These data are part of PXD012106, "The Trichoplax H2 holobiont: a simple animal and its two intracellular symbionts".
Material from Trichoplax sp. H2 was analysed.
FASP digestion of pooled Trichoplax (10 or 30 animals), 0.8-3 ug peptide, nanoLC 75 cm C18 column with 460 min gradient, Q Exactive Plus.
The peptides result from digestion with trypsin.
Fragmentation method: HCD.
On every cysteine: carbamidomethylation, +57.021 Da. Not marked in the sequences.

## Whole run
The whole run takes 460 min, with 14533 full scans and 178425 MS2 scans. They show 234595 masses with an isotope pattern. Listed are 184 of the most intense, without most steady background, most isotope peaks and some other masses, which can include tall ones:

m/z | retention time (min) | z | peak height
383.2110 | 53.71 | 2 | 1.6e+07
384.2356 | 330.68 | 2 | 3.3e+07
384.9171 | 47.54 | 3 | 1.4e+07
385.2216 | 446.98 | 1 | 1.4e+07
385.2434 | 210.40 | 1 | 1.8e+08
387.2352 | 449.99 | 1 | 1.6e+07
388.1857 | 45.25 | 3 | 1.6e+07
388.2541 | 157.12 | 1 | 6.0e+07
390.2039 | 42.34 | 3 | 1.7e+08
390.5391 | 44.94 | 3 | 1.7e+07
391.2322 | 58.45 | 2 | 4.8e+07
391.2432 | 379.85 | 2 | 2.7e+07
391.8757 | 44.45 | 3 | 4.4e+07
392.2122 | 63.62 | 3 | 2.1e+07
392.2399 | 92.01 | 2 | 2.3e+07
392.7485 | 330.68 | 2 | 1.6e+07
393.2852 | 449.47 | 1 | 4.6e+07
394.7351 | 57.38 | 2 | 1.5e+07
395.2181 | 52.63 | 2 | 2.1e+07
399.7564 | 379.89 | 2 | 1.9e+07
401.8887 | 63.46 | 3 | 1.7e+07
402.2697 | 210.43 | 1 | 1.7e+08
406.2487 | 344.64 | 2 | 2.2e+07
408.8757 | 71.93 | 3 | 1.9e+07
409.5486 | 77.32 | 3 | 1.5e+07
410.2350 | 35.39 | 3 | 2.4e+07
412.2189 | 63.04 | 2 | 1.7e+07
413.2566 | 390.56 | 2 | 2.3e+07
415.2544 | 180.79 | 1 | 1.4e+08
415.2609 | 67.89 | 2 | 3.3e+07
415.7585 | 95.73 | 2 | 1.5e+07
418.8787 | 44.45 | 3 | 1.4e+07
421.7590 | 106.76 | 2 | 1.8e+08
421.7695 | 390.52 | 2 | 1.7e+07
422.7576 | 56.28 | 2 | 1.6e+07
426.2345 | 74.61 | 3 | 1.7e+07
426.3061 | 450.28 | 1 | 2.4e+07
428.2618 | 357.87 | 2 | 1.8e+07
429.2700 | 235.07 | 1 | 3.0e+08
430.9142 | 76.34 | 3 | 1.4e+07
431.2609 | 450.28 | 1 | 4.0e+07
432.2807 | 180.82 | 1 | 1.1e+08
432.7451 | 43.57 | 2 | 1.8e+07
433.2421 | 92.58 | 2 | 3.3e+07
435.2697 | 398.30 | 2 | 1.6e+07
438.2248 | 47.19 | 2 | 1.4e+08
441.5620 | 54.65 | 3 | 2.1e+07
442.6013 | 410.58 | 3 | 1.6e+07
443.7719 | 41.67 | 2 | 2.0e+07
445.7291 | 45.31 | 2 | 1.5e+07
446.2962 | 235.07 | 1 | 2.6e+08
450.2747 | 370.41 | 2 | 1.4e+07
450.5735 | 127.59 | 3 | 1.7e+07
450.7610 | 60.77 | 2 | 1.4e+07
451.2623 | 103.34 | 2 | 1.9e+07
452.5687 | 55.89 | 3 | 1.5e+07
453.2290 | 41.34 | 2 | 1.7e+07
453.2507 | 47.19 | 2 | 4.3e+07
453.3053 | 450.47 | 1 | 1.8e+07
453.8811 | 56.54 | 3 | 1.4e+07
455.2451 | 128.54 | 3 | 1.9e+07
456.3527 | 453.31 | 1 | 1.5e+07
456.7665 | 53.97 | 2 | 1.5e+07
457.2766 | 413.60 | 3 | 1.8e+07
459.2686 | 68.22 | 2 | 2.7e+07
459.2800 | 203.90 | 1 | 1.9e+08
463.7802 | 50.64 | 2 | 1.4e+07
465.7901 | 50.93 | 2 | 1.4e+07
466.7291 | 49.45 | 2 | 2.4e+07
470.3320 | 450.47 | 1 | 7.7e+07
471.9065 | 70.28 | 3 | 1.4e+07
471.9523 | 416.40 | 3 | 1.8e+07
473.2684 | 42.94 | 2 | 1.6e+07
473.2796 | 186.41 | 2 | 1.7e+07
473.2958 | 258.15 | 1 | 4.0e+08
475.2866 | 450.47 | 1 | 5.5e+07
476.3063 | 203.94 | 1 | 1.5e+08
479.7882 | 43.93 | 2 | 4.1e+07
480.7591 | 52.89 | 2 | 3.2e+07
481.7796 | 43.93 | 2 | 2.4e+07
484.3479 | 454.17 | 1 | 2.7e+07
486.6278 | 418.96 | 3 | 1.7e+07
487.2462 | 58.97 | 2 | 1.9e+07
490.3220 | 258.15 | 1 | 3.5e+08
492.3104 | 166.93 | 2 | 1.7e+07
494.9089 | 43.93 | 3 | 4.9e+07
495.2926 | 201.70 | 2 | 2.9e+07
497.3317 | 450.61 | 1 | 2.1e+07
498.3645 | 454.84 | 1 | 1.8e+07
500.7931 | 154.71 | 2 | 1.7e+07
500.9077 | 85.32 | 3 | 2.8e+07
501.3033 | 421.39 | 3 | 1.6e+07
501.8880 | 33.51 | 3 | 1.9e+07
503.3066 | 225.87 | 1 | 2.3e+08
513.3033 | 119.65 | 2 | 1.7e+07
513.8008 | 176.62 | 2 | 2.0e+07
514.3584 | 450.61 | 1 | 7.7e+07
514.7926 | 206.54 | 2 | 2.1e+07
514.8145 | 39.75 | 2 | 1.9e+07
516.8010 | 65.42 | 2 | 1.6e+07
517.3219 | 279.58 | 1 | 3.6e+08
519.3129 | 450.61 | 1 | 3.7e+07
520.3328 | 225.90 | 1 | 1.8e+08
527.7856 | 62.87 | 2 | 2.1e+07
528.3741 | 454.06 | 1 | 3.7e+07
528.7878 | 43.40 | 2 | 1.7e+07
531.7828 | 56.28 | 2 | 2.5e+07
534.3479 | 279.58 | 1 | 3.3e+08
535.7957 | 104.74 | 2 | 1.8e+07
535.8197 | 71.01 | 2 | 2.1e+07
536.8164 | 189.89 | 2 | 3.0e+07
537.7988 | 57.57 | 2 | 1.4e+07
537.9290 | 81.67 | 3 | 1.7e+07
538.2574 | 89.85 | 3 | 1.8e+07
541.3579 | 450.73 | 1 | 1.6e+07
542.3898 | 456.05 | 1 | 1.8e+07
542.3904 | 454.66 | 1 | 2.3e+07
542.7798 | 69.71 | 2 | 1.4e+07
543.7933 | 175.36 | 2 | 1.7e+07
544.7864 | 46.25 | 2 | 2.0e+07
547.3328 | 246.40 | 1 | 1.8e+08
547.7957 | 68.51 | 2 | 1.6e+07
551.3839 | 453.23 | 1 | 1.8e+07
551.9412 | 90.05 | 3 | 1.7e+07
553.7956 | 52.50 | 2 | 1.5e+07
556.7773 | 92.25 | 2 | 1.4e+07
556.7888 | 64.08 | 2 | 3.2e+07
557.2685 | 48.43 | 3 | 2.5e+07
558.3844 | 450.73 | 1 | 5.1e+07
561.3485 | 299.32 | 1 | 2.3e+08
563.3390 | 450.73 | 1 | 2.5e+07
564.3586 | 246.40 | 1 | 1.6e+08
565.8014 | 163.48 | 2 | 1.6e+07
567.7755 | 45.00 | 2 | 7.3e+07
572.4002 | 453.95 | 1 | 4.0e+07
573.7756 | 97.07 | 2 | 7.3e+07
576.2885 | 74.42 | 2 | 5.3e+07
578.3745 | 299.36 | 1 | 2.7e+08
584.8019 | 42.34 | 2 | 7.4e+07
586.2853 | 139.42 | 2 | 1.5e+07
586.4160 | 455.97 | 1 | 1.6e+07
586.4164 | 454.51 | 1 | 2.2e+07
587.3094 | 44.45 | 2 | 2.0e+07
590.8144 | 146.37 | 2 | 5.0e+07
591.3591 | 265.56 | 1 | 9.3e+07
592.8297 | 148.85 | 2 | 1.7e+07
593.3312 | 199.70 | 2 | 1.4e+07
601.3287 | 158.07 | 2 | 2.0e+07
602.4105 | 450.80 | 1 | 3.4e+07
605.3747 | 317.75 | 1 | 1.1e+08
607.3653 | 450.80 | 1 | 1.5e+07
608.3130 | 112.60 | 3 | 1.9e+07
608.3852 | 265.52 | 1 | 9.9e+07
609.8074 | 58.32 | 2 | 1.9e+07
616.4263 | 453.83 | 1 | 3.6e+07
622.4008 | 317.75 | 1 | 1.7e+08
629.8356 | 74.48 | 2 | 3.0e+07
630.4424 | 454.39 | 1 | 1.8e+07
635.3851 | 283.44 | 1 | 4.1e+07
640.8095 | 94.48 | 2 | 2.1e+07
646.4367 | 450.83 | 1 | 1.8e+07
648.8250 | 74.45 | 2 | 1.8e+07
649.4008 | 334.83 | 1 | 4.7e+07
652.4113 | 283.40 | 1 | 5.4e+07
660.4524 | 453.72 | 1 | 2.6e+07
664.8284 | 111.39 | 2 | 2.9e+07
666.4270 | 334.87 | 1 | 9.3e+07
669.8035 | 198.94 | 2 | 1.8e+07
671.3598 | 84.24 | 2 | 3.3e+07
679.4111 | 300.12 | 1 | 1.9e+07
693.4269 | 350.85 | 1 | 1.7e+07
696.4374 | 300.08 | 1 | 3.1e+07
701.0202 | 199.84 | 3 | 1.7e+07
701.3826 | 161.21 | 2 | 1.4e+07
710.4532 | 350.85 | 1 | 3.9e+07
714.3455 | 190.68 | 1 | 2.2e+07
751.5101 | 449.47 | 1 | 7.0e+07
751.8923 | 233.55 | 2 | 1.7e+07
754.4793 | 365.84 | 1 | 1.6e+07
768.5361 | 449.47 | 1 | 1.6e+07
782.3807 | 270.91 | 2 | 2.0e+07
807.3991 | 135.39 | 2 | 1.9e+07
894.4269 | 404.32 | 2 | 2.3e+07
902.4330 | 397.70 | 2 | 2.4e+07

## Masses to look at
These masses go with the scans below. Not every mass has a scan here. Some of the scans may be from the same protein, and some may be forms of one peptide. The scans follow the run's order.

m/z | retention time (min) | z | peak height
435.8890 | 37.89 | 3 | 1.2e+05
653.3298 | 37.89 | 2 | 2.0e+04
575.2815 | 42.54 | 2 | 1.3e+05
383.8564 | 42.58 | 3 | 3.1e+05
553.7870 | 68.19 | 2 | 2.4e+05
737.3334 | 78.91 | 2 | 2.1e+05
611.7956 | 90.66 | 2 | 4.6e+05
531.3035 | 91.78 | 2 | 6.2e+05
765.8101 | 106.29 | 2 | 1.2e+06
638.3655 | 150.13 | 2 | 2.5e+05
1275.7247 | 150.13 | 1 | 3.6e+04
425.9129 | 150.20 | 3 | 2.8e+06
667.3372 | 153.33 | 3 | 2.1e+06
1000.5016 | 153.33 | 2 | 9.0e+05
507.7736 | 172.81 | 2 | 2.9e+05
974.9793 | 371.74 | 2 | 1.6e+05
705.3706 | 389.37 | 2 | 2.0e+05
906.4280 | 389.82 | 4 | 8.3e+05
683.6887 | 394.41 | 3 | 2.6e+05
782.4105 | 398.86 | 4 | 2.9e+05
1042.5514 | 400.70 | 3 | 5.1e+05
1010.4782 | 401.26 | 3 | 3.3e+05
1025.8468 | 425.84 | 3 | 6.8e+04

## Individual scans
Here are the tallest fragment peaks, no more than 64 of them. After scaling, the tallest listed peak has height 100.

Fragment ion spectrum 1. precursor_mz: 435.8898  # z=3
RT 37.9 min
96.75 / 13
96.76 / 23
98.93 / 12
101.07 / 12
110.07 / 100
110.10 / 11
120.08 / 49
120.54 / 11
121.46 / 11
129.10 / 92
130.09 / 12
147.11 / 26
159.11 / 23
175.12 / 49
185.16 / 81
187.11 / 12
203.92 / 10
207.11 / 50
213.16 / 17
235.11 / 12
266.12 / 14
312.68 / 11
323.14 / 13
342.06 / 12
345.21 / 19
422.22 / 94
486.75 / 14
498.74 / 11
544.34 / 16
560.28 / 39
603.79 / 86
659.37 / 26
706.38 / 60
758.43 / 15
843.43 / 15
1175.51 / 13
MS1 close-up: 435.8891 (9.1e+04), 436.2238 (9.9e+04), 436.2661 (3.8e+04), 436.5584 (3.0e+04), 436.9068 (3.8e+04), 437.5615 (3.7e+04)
Candidates:
1. VSFEHGTTSGKR - 99%
Source protein: Fas apoptotic inhibitory molecule 1 (TRIADDRAFT_60855, B3S9C3, Trichoplax adhaerens)
Peak identities: 110.07 (immonium H); 120.08 (immonium F); 159.11 (a2); 175.12 (y1); 187.11 (b2); 207.11 (internal SF-CO); 235.11 (internal SF); 422.22 (y8²⁺); 486.75 (y9²⁺); 560.28 (y10²⁺); 603.79 (y11²⁺); 706.38 (y7); 843.43 (y8)

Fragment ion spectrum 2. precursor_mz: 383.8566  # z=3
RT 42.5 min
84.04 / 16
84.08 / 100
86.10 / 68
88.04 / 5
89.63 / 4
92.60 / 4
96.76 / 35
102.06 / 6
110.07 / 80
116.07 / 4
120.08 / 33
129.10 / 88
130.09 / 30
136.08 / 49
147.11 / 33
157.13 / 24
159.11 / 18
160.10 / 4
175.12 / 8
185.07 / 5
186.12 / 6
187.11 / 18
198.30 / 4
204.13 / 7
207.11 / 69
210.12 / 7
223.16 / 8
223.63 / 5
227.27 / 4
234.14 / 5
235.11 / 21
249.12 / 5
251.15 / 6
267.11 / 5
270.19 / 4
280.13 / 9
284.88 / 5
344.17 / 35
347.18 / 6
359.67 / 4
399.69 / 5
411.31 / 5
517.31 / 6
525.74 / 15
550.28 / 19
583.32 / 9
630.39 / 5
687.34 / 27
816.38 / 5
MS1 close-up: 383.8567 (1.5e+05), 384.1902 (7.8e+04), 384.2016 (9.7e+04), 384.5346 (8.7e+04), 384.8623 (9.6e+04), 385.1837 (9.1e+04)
Relative to scan 1, the neutral mass is about 156.10 Da lighter. Recurring here: that scan's b2. Shifted by that mass, divided by the ion's charge: that scan's y7 to 550.28 (y6 here), y8 to 687.34 (y7 here), y8²⁺ to 344.17 (y7²⁺ here), y11²⁺ to 525.74 (y10²⁺ here).
Candidates:
1. VSFEHGTTSGK - 99%
Source protein: Fas apoptotic inhibitory molecule 1 (TRIADDRAFT_60855, B3S9C3, Trichoplax adhaerens)
Peak identities: 84.04 (immonium E-H2O); 84.08 (immonium K-NH3); 102.06 (immonium E); 110.07 (immonium H); 120.08 (immonium F); 129.10 (y1-H2O); 130.09 (y1-NH3); 147.11 (y1); 159.11 (a2); 186.12 (y2-H2O); 187.11 (b2); 204.13 (y2); 344.17 (y7²⁺); 399.69 (y8-H2O²⁺); 525.74 (y10²⁺); 550.28 (y6); 687.34 (y7); 816.38 (y8)

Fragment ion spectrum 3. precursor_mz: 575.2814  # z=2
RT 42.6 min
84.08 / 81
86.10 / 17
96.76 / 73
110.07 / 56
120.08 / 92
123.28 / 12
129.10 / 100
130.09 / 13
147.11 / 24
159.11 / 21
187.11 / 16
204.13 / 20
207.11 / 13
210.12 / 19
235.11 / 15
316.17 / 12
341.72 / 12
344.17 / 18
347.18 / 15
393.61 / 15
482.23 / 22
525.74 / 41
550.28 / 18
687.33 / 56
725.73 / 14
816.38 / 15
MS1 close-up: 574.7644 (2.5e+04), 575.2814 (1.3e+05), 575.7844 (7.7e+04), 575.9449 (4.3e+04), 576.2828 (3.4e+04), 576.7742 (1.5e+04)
The same neutral mass as scan 2, in a different charge state and at about the same time. Recurring here: that scan's b2, y1, y2, y6, y7, y7²⁺, y8 and y10²⁺.
Candidates:
1. VSFEHGTTSGK - 99%
Source protein: Fas apoptotic inhibitory molecule 1 (TRIADDRAFT_60855, B3S9C3, Trichoplax adhaerens)
Peak identities: 84.08 (immonium K-NH3); 110.07 (immonium H); 120.08 (immonium F); 129.10 (y1-H2O); 130.09 (y1-NH3); 147.11 (y1); 159.11 (a2); 187.11 (b2); 204.13 (y2); 207.11 (internal SF-CO); 235.11 (internal SF); 316.17 (b3-H2O); 344.17 (y7²⁺); 482.23 (y9²⁺); 525.74 (y10²⁺); 550.28 (y6); 687.33 (y7); 816.38 (y8)

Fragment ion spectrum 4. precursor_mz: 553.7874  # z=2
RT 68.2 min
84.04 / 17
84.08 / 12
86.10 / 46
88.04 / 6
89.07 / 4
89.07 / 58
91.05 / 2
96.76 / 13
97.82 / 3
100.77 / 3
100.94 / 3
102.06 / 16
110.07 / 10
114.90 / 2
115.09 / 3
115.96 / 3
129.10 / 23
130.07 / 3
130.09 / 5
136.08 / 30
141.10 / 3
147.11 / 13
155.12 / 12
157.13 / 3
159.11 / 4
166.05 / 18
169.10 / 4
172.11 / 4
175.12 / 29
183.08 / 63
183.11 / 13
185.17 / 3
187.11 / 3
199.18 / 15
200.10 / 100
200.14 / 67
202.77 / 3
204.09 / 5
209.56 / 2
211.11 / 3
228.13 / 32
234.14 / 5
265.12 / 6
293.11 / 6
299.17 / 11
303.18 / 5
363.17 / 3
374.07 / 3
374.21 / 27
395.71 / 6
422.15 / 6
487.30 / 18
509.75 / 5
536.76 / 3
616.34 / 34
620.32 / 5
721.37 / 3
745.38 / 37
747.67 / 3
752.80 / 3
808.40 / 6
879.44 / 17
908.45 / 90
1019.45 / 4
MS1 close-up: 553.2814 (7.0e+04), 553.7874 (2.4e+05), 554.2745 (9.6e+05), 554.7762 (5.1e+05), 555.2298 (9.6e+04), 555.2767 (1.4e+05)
Candidates:
1. NLASTGSLESK - 99%
Source protein: RRP15-like protein (TRIADDRAFT_51532, B3RJN8, Trichoplax adhaerens)
Peak identities: 84.04 (immonium E-H2O); 84.08 (immonium K-NH3); 86.10 (immonium L/I); 102.06 (immonium E); 129.10 (y1-H2O); 130.09 (y1-NH3); 147.11 (y1); 200.14 (a2); 211.11 (b2-NH3); 228.13 (b2); 234.14 (y2); 299.17 (b3); 395.71 (y8-H2O²⁺); 620.32 (y6); 721.37 (y7); 808.40 (y8); 879.44 (y9)
Further peaks fit a co-eluting peptide: AQYEEIAQR, 2+, precursor 554.28. Ions: 175.12 (y1); 200.10 (b2); 303.18 (y2); 363.17 (b3); 374.21 (y3); 487.30 (y4); 616.34 (y5); 745.38 (y6); 908.45 (y7)

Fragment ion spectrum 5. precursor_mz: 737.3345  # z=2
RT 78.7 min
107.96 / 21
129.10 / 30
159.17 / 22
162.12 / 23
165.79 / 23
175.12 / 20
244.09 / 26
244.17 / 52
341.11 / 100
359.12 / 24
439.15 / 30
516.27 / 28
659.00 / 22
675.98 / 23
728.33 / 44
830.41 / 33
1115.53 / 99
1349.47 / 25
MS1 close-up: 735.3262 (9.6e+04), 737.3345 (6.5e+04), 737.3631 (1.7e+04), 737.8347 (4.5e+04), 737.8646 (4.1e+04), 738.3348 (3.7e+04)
Candidates:
1. QDDPSTWQGTNPK - 90%
Source protein: Rab GDP dissociation inhibitor (TRIADDRAFT_35792, B3RUT3, Trichoplax adhaerens)
Peak identities: 129.10 (y1-H2O); 244.09 (b2); 244.17 (y2); 341.11 (b3-H2O); 359.12 (b3); 439.15 (b4-NH3); 516.27 (y5); 728.33 (prec-H2O²⁺); 830.41 (y7)

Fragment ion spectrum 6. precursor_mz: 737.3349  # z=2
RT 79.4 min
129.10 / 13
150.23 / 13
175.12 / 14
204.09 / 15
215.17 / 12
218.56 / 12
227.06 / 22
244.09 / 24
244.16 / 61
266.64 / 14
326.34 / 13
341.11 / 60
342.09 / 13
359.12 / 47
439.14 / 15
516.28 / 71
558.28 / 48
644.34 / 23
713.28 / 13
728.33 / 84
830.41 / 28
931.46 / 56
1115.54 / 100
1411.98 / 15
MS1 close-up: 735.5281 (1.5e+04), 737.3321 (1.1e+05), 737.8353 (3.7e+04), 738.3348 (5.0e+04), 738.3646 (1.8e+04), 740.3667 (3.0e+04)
Same precursor as scan 5. Shared peaks include scan 5's b2, b3, y2, y5 and y7.
Candidates:
1. QDDPSTWQGTNPK - 99%
Source protein: Rab GDP dissociation inhibitor (TRIADDRAFT_35792, B3RUT3, Trichoplax adhaerens)
Peak identities: 129.10 (y1-H2O); 227.06 (b2-NH3); 244.09 (b2); 244.16 (y2); 341.11 (b3-H2O); 359.12 (b3); 439.14 (b4-NH3); 516.28 (y5); 558.28 (y10²⁺); 644.34 (y6); 728.33 (prec-H2O²⁺); 830.41 (y7); 931.46 (y8); 1115.54 (y10)

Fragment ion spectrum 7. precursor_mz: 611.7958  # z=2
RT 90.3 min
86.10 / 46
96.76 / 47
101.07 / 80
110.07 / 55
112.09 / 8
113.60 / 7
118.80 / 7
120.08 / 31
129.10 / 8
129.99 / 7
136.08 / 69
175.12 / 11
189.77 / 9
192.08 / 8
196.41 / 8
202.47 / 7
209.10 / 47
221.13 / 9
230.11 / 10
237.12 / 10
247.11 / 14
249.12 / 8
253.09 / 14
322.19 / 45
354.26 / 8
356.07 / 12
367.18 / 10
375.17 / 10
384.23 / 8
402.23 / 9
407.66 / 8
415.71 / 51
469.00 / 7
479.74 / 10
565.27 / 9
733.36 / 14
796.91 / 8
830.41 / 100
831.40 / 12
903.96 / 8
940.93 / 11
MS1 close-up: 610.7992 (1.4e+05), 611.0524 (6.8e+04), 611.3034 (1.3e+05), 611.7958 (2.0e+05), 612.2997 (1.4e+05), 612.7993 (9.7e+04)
Candidates: unknown

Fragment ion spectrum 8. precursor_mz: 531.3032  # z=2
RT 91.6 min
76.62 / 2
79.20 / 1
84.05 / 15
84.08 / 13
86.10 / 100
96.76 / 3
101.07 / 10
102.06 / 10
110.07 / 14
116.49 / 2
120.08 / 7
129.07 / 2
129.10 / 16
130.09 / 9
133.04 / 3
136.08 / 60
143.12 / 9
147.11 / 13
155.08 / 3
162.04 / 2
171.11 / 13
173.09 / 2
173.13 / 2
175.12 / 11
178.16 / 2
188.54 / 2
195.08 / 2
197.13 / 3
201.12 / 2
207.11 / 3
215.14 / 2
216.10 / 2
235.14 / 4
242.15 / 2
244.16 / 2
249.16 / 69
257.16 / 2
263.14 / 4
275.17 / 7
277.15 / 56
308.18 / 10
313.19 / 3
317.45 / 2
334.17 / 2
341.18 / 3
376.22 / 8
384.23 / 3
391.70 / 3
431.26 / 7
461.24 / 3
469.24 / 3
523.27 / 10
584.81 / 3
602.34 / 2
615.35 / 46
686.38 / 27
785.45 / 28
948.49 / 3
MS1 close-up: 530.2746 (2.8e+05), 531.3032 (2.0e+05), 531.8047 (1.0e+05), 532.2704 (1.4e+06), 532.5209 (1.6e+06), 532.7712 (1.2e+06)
Candidates:
1. IYVAPSGVQK - 99%
Source protein: Probable methylthioribulose-1-phosphate dehydratase (TRIADDRAFT_64275, B3S866, Trichoplax adhaerens)
Peak identities: 84.05 (immonium Q-NH3); 84.08 (immonium K-NH3); 86.10 (immonium L/I); 101.07 (immonium Q); 129.10 (y1-H2O); 130.09 (y1-NH3); 136.08 (immonium Y); 143.12 (internal VA-CO); 147.11 (y1); 171.11 (internal VA); 235.14 (internal YV-CO); 249.16 (a2); 257.16 (y2-H2O); 263.14 (internal YV); 275.17 (y2); 277.15 (b2); 308.18 (y6²⁺); 341.18 (internal PSGV); 376.22 (b3); 384.23 (y8-H2O²⁺); 431.26 (y4); 615.35 (y6); 686.38 (y7); 785.45 (y8)

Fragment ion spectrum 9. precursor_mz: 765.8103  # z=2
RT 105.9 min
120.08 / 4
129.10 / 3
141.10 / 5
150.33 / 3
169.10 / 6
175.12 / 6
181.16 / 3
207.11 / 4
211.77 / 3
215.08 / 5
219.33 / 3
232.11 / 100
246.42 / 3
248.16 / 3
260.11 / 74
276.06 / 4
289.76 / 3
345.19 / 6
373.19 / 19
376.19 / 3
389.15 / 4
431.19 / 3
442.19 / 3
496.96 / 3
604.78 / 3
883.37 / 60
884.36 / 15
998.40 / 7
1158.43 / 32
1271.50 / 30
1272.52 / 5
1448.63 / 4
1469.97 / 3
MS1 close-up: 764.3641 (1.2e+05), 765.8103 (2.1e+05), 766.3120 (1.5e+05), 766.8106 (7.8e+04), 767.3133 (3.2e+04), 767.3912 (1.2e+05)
Candidates:
1. CVICDPSYCSNR - 99%
Source protein: Rab GDP dissociation inhibitor (TRIADDRAFT_35792, B3RUT3, Trichoplax adhaerens)
Peak identities: 175.12 (y1); 232.11 (a2); 260.11 (b2); 276.06 (internal CD); 345.19 (a3); 373.19 (b3); 376.19 (y3); 389.15 (internal ICD); 442.19 (y7²⁺); 883.37 (y7); 998.40 (y8); 1158.43 (y9); 1271.50 (y10)

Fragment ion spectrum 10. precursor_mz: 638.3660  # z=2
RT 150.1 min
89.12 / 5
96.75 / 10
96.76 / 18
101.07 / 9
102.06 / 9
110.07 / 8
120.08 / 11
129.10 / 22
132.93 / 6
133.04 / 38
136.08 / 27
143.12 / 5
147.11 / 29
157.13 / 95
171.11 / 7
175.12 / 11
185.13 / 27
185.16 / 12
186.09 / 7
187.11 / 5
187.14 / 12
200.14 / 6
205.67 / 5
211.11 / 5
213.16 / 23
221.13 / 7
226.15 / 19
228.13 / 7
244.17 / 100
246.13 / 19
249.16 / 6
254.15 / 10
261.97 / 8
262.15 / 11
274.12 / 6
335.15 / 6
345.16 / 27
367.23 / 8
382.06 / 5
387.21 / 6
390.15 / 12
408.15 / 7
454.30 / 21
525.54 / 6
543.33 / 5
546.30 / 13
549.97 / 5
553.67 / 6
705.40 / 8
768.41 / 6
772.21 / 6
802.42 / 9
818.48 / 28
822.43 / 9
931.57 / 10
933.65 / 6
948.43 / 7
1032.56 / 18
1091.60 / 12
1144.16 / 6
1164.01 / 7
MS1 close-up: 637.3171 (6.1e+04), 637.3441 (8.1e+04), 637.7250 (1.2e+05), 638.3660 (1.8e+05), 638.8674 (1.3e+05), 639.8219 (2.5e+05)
Candidates:
1. AICLLNHPIPK - 99%
Source protein: Rab GDP dissociation inhibitor (TRIADDRAFT_35792, B3RUT3, Trichoplax adhaerens)
Peak identities: 110.07 (immonium H); 129.10 (y1-H2O); 133.04 (immonium C(cam)); 147.11 (y1); 157.13 (a2); 185.13 (b2); 200.14 (internal LN-CO); 226.15 (y2-H2O); 228.13 (internal LN); 244.17 (y2); 246.13 (internal IC-CO); 274.12 (internal IC); 345.16 (b3); 454.30 (y4); 546.30 (y9²⁺); 705.40 (y6); 818.48 (y7); 822.43 (b7); 931.57 (y8); 1032.56 (b9); 1091.60 (y9)

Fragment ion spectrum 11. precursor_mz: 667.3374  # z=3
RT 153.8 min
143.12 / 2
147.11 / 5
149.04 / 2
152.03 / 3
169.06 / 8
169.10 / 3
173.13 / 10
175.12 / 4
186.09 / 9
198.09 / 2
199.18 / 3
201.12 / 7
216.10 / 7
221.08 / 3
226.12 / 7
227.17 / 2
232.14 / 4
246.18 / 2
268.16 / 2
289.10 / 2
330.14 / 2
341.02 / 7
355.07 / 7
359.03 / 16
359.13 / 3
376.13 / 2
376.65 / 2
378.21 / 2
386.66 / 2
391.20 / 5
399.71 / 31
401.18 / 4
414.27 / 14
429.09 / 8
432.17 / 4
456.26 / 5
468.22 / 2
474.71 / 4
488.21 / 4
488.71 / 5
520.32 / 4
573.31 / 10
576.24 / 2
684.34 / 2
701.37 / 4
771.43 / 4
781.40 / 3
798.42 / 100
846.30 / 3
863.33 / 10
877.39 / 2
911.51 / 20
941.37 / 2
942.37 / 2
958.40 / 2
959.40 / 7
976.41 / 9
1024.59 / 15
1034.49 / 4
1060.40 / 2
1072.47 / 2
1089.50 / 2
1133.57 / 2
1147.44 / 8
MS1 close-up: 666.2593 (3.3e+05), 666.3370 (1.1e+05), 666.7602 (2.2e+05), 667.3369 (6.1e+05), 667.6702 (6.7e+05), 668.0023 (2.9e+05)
Candidates:
1. TNNASSCQIIIPQNQVGR - 99%
Source protein: Rab GDP dissociation inhibitor (TRIADDRAFT_35792, B3RUT3, Trichoplax adhaerens)
Peak identities: 175.12 (y1); 186.09 (internal NA); 198.09 (b2-H2O); 199.18 (internal II-CO); 216.10 (b2); 226.12 (internal PQ); 227.17 (internal II); 232.14 (y2); 289.10 (internal CQ); 330.14 (b3); 376.13 (internal SCQ); 391.20 (y7-NH3²⁺); 399.71 (y7²⁺); 401.18 (b4); 456.26 (y8²⁺); 468.22 (internal PQNQ); 488.21 (b5); 573.31 (y5); 684.34 (y6-NH3); 701.37 (y6); 781.40 (y7-NH3); 798.42 (y7); 846.30 (b8-NH3); 863.33 (b8); 911.51 (y8); 958.40 (b9-H2O); 976.41 (b9); 1024.59 (y9); 1072.47 (b10-NH3); 1089.50 (b10)

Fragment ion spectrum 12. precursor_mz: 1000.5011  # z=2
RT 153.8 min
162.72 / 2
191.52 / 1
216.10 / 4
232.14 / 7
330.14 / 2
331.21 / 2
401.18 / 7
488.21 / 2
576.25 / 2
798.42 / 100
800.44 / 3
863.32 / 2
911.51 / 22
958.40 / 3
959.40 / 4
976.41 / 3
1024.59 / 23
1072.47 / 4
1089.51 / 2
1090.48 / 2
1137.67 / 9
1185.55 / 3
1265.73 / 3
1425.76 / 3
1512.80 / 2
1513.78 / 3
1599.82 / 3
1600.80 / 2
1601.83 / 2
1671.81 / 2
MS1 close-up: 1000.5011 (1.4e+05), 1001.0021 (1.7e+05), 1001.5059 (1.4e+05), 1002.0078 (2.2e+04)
The same neutral mass as scan 11, in a different charge state and at about the same time. The peaks in common include that scan's b5, b8, b9, b10, y2, y7, y8 and y9.
Candidates:
1. TNNASSCQIIIPQNQVGR - 99%
Source protein: Rab GDP dissociation inhibitor (TRIADDRAFT_35792, B3RUT3, Trichoplax adhaerens)
Peak identities: 216.10 (b2); 232.14 (y2); 330.14 (b3); 331.21 (y3); 401.18 (b4); 488.21 (b5); 798.42 (y7); 863.32 (b8); 911.51 (y8); 958.40 (b9-H2O); 959.40 (b9-NH3); 976.41 (b9); 1024.59 (y9); 1072.47 (b10-NH3); 1089.51 (b10); 1137.67 (y10); 1185.55 (b11-NH3); 1265.73 (y11); 1425.76 (y12); 1512.80 (y13); 1599.82 (y14)

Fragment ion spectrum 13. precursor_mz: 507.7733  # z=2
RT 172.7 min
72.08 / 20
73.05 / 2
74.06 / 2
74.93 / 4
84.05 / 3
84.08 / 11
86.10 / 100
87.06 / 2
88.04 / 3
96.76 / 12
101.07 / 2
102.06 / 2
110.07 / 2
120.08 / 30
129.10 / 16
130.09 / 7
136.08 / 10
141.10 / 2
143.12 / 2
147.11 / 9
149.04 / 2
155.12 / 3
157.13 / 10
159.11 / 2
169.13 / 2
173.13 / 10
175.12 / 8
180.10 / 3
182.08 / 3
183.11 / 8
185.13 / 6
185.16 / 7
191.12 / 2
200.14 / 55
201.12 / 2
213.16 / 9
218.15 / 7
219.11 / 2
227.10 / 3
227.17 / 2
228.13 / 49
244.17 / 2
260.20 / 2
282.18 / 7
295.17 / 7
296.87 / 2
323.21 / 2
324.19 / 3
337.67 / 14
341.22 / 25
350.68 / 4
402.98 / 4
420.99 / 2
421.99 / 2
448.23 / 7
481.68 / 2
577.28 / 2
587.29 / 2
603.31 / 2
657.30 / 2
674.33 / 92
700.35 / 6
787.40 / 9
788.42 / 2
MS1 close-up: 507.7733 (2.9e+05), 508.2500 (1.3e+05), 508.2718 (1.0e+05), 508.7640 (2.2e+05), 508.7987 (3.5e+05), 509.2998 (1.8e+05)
Candidates:
1. NLIPEICR - 98%
Source protein: Probable methylthioribulose-1-phosphate dehydratase (TRIADDRAFT_64275, B3S866, Trichoplax adhaerens)
Peak identities: 84.05 (immonium E-H2O); 86.10 (immonium L/I); 87.06 (a1); 102.06 (immonium E); 175.12 (y1); 200.14 (a2); 227.10 (internal PE); 227.17 (internal LI); 228.13 (b2); 323.21 (b3-H2O); 324.19 (b3-NH3); 337.67 (y5²⁺); 341.22 (b3); 448.23 (y3); 577.28 (y4); 657.30 (y5-NH3); 674.33 (y5); 787.40 (y6)

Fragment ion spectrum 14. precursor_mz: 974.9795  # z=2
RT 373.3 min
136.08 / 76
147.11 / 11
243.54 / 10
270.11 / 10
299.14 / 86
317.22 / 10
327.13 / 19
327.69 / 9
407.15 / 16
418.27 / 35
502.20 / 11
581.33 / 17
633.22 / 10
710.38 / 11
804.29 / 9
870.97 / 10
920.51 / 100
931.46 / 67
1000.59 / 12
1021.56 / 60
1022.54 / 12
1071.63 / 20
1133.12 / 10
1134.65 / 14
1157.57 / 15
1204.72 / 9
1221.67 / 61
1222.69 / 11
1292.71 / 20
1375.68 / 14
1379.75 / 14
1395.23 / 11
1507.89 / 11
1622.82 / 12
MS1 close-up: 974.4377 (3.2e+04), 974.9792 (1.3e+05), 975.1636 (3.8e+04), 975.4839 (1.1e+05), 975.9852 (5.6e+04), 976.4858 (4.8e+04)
Candidates:
1. YYGGESASLTPLESLFSK - 99%
Source protein: Rab GDP dissociation inhibitor (TRIADDRAFT_35792, B3RUT3, Trichoplax adhaerens)
Peak identities: 136.08 (immonium Y); 147.11 (y1); 299.14 (a2); 327.13 (b2); 407.15 (internal YGGE); 581.33 (y5); 710.38 (y6); 920.51 (y8); 1021.56 (y9); 1134.65 (y10); 1221.67 (y11); 1292.71 (y12); 1379.75 (y13); 1622.82 (y16)

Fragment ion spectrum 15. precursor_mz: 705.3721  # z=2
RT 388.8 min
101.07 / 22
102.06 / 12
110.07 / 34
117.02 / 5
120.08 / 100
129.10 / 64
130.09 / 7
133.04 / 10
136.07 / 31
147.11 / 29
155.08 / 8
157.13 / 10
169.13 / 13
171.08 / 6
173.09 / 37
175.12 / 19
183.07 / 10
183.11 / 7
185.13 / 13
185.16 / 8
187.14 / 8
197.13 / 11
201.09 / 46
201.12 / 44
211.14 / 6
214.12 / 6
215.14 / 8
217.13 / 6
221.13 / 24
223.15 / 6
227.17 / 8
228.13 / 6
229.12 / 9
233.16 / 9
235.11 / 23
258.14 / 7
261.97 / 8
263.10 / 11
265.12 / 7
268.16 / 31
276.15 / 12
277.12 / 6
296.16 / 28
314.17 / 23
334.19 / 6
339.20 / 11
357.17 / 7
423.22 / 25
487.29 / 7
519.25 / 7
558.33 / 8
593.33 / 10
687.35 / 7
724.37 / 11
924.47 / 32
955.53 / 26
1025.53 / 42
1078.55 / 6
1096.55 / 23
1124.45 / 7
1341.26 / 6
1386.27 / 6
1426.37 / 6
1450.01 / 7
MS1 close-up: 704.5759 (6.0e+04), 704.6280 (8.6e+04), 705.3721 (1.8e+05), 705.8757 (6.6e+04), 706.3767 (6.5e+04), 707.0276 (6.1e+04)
Candidates:
1. EALATSLMGLFEK - 99%
Source protein: Rab GDP dissociation inhibitor (TRIADDRAFT_35792, B3RUT3, Trichoplax adhaerens)
Peak identities: 102.06 (a1); 120.08 (immonium F); 129.10 (y1-H2O); 130.09 (y1-NH3); 147.11 (y1); 157.13 (internal AL-CO); 173.09 (a2); 183.07 (b2-H2O); 183.11 (internal SL-H2O); 185.13 (internal AL); 201.09 (b2); 201.12 (internal SL); 258.14 (y2-H2O); 276.15 (y2); 277.12 (internal FE); 296.16 (b3-H2O); 314.17 (b3); 423.22 (y3); 593.33 (y5); 724.37 (y6); 924.47 (y8); 1025.53 (y9); 1078.55 (y10-H2O); 1096.55 (y10)

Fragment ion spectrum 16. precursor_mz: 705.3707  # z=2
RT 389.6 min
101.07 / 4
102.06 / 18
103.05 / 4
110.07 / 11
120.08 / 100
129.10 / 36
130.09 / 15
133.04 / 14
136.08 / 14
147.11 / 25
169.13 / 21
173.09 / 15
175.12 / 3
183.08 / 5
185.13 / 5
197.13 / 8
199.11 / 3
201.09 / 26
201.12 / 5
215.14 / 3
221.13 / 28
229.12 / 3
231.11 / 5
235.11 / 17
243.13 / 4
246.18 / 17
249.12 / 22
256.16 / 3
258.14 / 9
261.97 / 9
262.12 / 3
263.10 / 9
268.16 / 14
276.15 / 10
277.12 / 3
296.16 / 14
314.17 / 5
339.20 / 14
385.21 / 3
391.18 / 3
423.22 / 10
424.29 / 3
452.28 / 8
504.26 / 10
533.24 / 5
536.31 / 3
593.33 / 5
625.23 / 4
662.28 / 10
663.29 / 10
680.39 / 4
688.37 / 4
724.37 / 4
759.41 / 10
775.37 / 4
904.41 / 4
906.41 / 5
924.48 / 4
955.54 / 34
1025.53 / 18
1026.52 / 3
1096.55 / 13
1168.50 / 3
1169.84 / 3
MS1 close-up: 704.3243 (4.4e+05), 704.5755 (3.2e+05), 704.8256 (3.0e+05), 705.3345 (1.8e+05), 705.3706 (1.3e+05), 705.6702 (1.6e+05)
The same precursor as scan 15. Shared peaks include that scan's y1, y2, y3, y5, y6, y8, y9 and y10.
Candidates:
1. EALATSLMGLFEK - 99%
Source protein: Rab GDP dissociation inhibitor (TRIADDRAFT_35792, B3RUT3, Trichoplax adhaerens)
Peak identities: 102.06 (a1); 120.08 (immonium F); 129.10 (y1-H2O); 130.09 (y1-NH3); 147.11 (y1); 173.09 (a2); 183.08 (b2-H2O); 185.13 (internal AL); 201.09 (b2); 201.12 (internal SL); 249.12 (internal FE-CO); 256.16 (internal ALA); 258.14 (y2-H2O); 276.15 (y2); 277.12 (internal FE); 296.16 (b3-H2O); 314.17 (b3); 385.21 (b4); 423.22 (y3); 504.26 (y9-H2O²⁺); 536.31 (y4); 593.33 (y5); 724.37 (y6); 924.48 (y8); 1025.53 (y9); 1096.55 (y10)

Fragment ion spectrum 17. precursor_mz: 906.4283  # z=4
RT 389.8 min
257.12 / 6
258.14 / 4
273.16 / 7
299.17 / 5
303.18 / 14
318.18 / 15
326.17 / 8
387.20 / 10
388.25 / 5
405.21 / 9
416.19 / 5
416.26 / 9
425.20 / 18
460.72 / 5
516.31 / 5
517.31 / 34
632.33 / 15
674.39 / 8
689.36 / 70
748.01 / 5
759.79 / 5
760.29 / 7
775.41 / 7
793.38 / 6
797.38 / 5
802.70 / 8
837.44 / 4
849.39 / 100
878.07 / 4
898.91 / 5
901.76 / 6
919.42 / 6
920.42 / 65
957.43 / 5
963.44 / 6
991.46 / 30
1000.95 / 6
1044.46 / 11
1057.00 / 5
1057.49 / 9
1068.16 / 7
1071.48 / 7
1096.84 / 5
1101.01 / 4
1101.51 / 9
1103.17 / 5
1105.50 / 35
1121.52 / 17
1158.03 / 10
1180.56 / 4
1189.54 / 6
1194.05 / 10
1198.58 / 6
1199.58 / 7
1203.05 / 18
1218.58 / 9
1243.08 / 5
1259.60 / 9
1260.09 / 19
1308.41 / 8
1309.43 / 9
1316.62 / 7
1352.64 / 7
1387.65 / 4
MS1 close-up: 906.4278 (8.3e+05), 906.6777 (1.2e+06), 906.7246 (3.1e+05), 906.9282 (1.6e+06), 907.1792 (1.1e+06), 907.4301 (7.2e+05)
Candidates:
1. FGLSSGTADFTGHALGLHLDDEYLNAACGDTIQR - 90%
Source protein: Rab GDP dissociation inhibitor (TRIADDRAFT_35792, B3RUT3, Trichoplax adhaerens)
Peak identities: 257.12 (internal NAA); 258.14 (internal GLS); 299.17 (internal LNA); 303.18 (y2); 318.18 (b3); 387.20 (b4-H2O); 405.21 (b4); 416.19 (y7-H2O²⁺); 416.26 (y3); 425.20 (y7²⁺); 460.72 (y8²⁺); 517.31 (y4); 632.33 (y5); 689.36 (y6); 748.01 (b22³⁺); 849.39 (y7); 878.07 (b25³⁺); 901.76 (b26³⁺); 920.42 (y8); 991.46 (y9); 1057.00 (b21²⁺); 1057.49 (b21²⁺ M+1); 1105.50 (y10); 1121.52 (b22²⁺); 1194.05 (b23-H2O²⁺); 1203.05 (b23²⁺); 1218.58 (y11); 1259.60 (b24²⁺); 1260.09 (b24²⁺ M+1); 1316.62 (b25²⁺); 1387.65 (b27²⁺)

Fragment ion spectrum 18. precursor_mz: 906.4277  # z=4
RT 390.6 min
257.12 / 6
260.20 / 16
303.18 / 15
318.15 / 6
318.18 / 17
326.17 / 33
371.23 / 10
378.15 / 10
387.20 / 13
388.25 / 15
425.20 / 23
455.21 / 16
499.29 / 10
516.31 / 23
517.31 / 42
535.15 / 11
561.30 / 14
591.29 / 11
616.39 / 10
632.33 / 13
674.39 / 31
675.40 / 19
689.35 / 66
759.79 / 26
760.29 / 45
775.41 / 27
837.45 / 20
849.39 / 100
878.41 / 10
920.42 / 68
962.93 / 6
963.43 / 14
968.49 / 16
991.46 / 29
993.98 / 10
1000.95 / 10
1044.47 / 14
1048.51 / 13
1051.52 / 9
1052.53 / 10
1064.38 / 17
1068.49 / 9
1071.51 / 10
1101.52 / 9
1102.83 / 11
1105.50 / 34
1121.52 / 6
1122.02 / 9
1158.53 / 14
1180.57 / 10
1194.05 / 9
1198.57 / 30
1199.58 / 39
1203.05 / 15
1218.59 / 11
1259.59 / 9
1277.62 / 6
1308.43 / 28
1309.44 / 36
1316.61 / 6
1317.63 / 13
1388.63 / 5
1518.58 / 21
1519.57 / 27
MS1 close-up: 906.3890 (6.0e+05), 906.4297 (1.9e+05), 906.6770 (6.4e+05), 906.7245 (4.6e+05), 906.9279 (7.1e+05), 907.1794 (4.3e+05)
The same precursor as scan 17. Shared peaks include that scan's y5, y6, y7, y7²⁺, y8, y9, y10 and y11.
Candidates:
1. FGLSSGTADFTGHALGLHLDDEYLNAACGDTIQR - 90%
Source protein: Rab GDP dissociation inhibitor (TRIADDRAFT_35792, B3RUT3, Trichoplax adhaerens)
Peak identities: 257.12 (internal NAA); 303.18 (y2); 318.18 (b3); 387.20 (b4-H2O); 425.20 (y7²⁺); 517.31 (y4); 632.33 (y5); 689.35 (y6); 849.39 (y7); 920.42 (y8); 991.46 (y9); 1105.50 (y10); 1121.52 (b22²⁺); 1122.02 (b22²⁺ M+1); 1194.05 (b23-H2O²⁺); 1203.05 (b23²⁺); 1218.59 (y11); 1259.59 (b24²⁺); 1316.61 (b25²⁺)

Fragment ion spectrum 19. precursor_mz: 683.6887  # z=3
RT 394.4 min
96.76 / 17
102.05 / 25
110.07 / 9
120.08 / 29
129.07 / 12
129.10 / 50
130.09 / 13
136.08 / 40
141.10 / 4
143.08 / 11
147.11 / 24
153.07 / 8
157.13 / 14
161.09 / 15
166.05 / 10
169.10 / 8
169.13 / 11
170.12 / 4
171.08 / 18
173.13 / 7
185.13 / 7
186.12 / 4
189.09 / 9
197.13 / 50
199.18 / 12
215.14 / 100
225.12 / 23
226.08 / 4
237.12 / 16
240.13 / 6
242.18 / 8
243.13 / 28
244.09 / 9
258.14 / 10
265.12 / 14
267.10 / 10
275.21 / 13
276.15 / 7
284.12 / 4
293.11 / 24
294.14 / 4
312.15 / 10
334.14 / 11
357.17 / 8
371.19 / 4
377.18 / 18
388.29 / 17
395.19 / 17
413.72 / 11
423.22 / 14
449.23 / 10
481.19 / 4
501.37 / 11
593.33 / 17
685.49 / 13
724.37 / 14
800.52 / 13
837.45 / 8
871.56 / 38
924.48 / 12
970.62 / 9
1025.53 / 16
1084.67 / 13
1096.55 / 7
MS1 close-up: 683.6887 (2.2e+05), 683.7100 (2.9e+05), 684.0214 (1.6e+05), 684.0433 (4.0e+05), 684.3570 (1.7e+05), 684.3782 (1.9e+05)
Relative to scan 15, the neutral mass is about 639.31 Da heavier. Recurring here: scan 15's y1, y2, y3, y5, y6, y8, y9 and y10.
Candidates:
1. VPADEKEALATSLMGLFEK - 99%
Source protein: Rab GDP dissociation inhibitor (TRIADDRAFT_35792, B3RUT3, Trichoplax adhaerens)
Peak identities: 102.05 (immonium E); 120.08 (immonium F); 129.10 (y1-H2O); 130.09 (y1-NH3); 147.11 (y1); 169.13 (a2); 197.13 (b2); 258.14 (y2-H2O); 276.15 (y2); 284.12 (internal PAD); 312.15 (b6-NH3²⁺); 423.22 (y3); 593.33 (y5); 724.37 (y6); 837.45 (y7); 924.48 (y8); 1025.53 (y9); 1096.55 (y10)
Further peaks fit a co-eluting peptide: ELSTYELENVADALILKK, 3+, precursor 683.71. Ions: 243.13 (b2); 275.21 (y2); 388.29 (y3); 501.37 (y4); 685.49 (y6); 800.52 (y7); 871.56 (y8); 970.62 (y9); 1084.67 (y10)

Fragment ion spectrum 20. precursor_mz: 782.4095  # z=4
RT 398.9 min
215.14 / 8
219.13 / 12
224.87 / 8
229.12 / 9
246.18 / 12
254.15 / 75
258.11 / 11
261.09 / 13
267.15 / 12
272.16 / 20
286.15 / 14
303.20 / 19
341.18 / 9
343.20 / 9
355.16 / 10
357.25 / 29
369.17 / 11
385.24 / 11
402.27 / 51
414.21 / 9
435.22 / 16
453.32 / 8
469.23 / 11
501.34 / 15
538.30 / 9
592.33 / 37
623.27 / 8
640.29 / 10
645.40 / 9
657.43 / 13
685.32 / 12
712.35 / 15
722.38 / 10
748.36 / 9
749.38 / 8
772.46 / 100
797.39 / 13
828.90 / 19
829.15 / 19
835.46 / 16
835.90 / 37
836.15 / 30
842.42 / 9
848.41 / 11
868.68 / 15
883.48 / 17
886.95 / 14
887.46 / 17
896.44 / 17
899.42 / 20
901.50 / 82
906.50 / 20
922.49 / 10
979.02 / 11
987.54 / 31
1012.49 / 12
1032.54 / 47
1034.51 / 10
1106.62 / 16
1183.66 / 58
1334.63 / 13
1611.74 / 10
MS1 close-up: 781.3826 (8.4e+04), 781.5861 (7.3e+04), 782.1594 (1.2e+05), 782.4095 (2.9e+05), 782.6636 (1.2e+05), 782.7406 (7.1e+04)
Candidates:
1. LSAIYGGTYMLDKPIEELVMEN(+0.98)GVVVGVK selected as M+1 - 90%
Source protein: Rab GDP dissociation inhibitor (TRIADDRAFT_35792, B3RUT3, Trichoplax adhaerens)
Peak identities: 246.18 (y2); 254.15 (b3-H2O); 272.16 (b3); 303.20 (y3); 341.18 (internal DKP); 357.25 (a4); 385.24 (b4); 402.27 (y4); 435.22 (internal SAIY); 469.23 (internal PIEE); 501.34 (y5); 657.43 (y7); 772.46 (y8); 883.48 (y9-H2O); 901.50 (y9); 1032.54 (y10)

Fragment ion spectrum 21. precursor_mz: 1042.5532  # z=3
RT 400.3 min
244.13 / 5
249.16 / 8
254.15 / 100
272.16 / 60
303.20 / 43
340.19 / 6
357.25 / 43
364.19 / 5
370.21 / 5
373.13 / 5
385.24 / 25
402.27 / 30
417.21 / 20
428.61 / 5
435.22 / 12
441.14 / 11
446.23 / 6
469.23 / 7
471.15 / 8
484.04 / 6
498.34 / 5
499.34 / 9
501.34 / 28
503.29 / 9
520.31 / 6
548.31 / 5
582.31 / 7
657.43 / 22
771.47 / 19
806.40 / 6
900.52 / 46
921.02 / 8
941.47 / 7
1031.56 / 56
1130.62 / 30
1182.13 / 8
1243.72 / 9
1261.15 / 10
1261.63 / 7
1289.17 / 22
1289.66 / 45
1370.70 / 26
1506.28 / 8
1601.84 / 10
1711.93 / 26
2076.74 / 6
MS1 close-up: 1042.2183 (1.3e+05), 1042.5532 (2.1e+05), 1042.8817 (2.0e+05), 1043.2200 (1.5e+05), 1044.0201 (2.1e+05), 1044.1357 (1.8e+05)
Candidates:
1. LSAIYGGTYMLDKPIEELVMENGVVVGVK selected as M+1 - 99%
Source protein: Rab GDP dissociation inhibitor (TRIADDRAFT_35792, B3RUT3, Trichoplax adhaerens)
Peak identities: 244.13 (internal DK); 254.15 (b3-H2O); 272.16 (b3); 303.20 (y3); 340.19 (internal PIE); 357.25 (a4); 370.21 (internal NGVV); 385.24 (b4); 402.27 (y4); 435.22 (internal SAIY); 469.23 (internal PIEE); 501.34 (y5); 520.31 (a5); 548.31 (b5); 657.43 (y7); 771.47 (y8); 900.52 (y9); 941.47 (b17²⁺); 1031.56 (y10); 1130.62 (y11); 1243.72 (y12); 1289.17 (y24²⁺); 1289.66 (y24²⁺ M+1); 1370.70 (y25²⁺); 1506.28 (y28²⁺); 1711.93 (y16)

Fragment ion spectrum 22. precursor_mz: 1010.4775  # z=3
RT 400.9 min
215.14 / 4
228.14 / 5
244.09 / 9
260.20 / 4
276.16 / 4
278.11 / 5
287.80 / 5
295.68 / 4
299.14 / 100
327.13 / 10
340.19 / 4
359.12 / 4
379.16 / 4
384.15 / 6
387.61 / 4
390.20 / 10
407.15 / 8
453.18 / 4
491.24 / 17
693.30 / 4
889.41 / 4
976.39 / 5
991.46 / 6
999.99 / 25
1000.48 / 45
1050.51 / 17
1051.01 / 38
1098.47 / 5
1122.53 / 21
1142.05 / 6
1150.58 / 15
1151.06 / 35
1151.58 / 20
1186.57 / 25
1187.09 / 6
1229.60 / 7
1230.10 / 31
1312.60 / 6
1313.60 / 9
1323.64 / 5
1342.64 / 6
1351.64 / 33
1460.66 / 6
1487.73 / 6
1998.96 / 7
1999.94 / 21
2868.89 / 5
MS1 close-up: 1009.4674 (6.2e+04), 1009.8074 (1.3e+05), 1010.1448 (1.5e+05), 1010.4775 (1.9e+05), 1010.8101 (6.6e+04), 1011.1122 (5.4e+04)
Candidates:
1. YYGGESASLTPLESLFSKFEQ(+0.98)SDTNEK selected as M+1 - 90%
Source protein: Rab GDP dissociation inhibitor (TRIADDRAFT_35792, B3RUT3, Trichoplax adhaerens)
Peak identities: 215.14 (internal LT); 244.09 (internal NE); 276.16 (y2); 278.11 (internal YGG); 299.14 (a2); 327.13 (b2); 340.19 (internal PLE); 384.15 (b3); 390.20 (y3); 407.15 (internal YGGE); 491.24 (y4); 693.30 (y6); 991.46 (y17-H2O²⁺); 1000.48 (y17²⁺); 1051.01 (y18²⁺); 1098.47 (y9); 1142.05 (y20-H2O²⁺); 1151.06 (y20²⁺); 1186.57 (y21²⁺); 1230.10 (y22²⁺); 1313.60 (y11); 1342.64 (y25-H2O²⁺); 1351.64 (y25²⁺); 1460.66 (y12); 1999.94 (y17)

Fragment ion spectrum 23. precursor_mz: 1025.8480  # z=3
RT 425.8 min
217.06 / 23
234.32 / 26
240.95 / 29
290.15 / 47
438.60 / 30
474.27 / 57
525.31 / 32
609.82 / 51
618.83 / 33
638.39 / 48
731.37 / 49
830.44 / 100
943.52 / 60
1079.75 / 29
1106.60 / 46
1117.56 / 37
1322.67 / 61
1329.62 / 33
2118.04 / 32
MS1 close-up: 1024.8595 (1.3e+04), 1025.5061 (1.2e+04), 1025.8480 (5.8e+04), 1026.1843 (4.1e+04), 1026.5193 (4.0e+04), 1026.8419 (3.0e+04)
Candidates:
1. NPSLLLLDEATSALDAESEYLVQEAIDR - 90%
Source protein: Uncharacterized protein (TRIADDRAFT_29232, B3S545, Trichoplax adhaerens)
Peak identities: 290.15 (y2); 474.27 (y4); 525.31 (b5); 638.39 (b6); 731.37 (y6); 830.44 (y7); 943.52 (y8); 1106.60 (y9); 1322.67 (y11)

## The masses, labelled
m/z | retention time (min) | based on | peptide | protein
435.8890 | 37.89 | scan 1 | VSFEHGTTSGKR | Fas apoptotic inhibitory molecule 1 (B3S9C3)
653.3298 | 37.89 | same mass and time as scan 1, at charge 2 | VSFEHGTTSGKR | Fas apoptotic inhibitory molecule 1 (B3S9C3)
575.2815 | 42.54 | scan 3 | VSFEHGTTSGK | Fas apoptotic inhibitory molecule 1 (B3S9C3)
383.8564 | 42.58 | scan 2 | VSFEHGTTSGK | Fas apoptotic inhibitory molecule 1 (B3S9C3)
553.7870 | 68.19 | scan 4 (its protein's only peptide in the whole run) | NLASTGSLESK | RRP15-like protein (B3RJN8) (rests on one peptide)
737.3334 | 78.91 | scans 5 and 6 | QDDPSTWQGTNPK | Rab GDP dissociation inhibitor (B3RUT3)
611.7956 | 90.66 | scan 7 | not assigned | -
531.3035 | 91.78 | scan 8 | IYVAPSGVQK | TRIADDRAFT_64275
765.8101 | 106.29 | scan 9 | CVICDPSYCSNR | Rab GDP dissociation inhibitor (B3RUT3)
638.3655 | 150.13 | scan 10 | AICLLNHPIPK | Rab GDP dissociation inhibitor (B3RUT3)
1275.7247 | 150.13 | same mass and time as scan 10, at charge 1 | AICLLNHPIPK | Rab GDP dissociation inhibitor (B3RUT3)
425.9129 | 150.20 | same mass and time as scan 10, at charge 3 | AICLLNHPIPK | Rab GDP dissociation inhibitor (B3RUT3)
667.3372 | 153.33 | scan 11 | TNNASSCQIIIPQNQVGR | Rab GDP dissociation inhibitor (B3RUT3)
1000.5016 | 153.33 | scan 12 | TNNASSCQIIIPQNQVGR | Rab GDP dissociation inhibitor (B3RUT3)
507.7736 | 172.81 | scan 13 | NLIPEICR | TRIADDRAFT_64275
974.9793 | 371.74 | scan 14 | YYGGESASLTPLESLFSK | Rab GDP dissociation inhibitor (B3RUT3)
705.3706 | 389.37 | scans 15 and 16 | EALATSLMGLFEK | Rab GDP dissociation inhibitor (B3RUT3)
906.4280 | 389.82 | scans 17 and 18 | FGLSSGTADFTGHALGLHLDDEYLNAACGDTIQR | Rab GDP dissociation inhibitor (B3RUT3)
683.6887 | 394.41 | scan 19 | VPADEKEALATSLMGLFEK | Rab GDP dissociation inhibitor (B3RUT3)
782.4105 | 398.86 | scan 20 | LSAIYGGTYMLDKPIEELVMEN(+0.98)GVVVGVK selected as M+1 | Rab GDP dissociation inhibitor (B3RUT3)
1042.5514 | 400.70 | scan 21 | LSAIYGGTYMLDKPIEELVMENGVVVGVK selected as M+1 | Rab GDP dissociation inhibitor (B3RUT3)
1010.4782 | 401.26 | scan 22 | YYGGESASLTPLESLFSKFEQ(+0.98)SDTNEK selected as M+1 | Rab GDP dissociation inhibitor (B3RUT3)
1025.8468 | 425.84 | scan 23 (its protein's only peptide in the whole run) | NPSLLLLDEATSALDAESEYLVQEAIDR | Uncharacterized protein (B3S545) (rests on one peptide)

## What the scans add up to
- Scans 1, 2 and 3: 2 peptides of Fas apoptotic inhibitory molecule 1 (TRIADDRAFT_60855, B3S9C3, Trichoplax adhaerens). These scans cover residues 21-32 of its 178 residues.
- Scans 5, 6, 9, 10, 11, 12, 14, 15, 16, 17, 18, 19, 20, 21 and 22: 10 peptides of Rab GDP dissociation inhibitor (TRIADDRAFT_35792, B3RUT3, Trichoplax adhaerens). These scans cover residues 38-64, 118-136, 151-163, 174-207, 240-268, 278-289 and 299-327 of its 442 residues.
- Scans 8 and 13: 2 peptides of Probable methylthioribulose-1-phosphate dehydratase (TRIADDRAFT_64275, B3S866, Trichoplax adhaerens). These scans cover residues 32-39 and 62-71 of its 236 residues.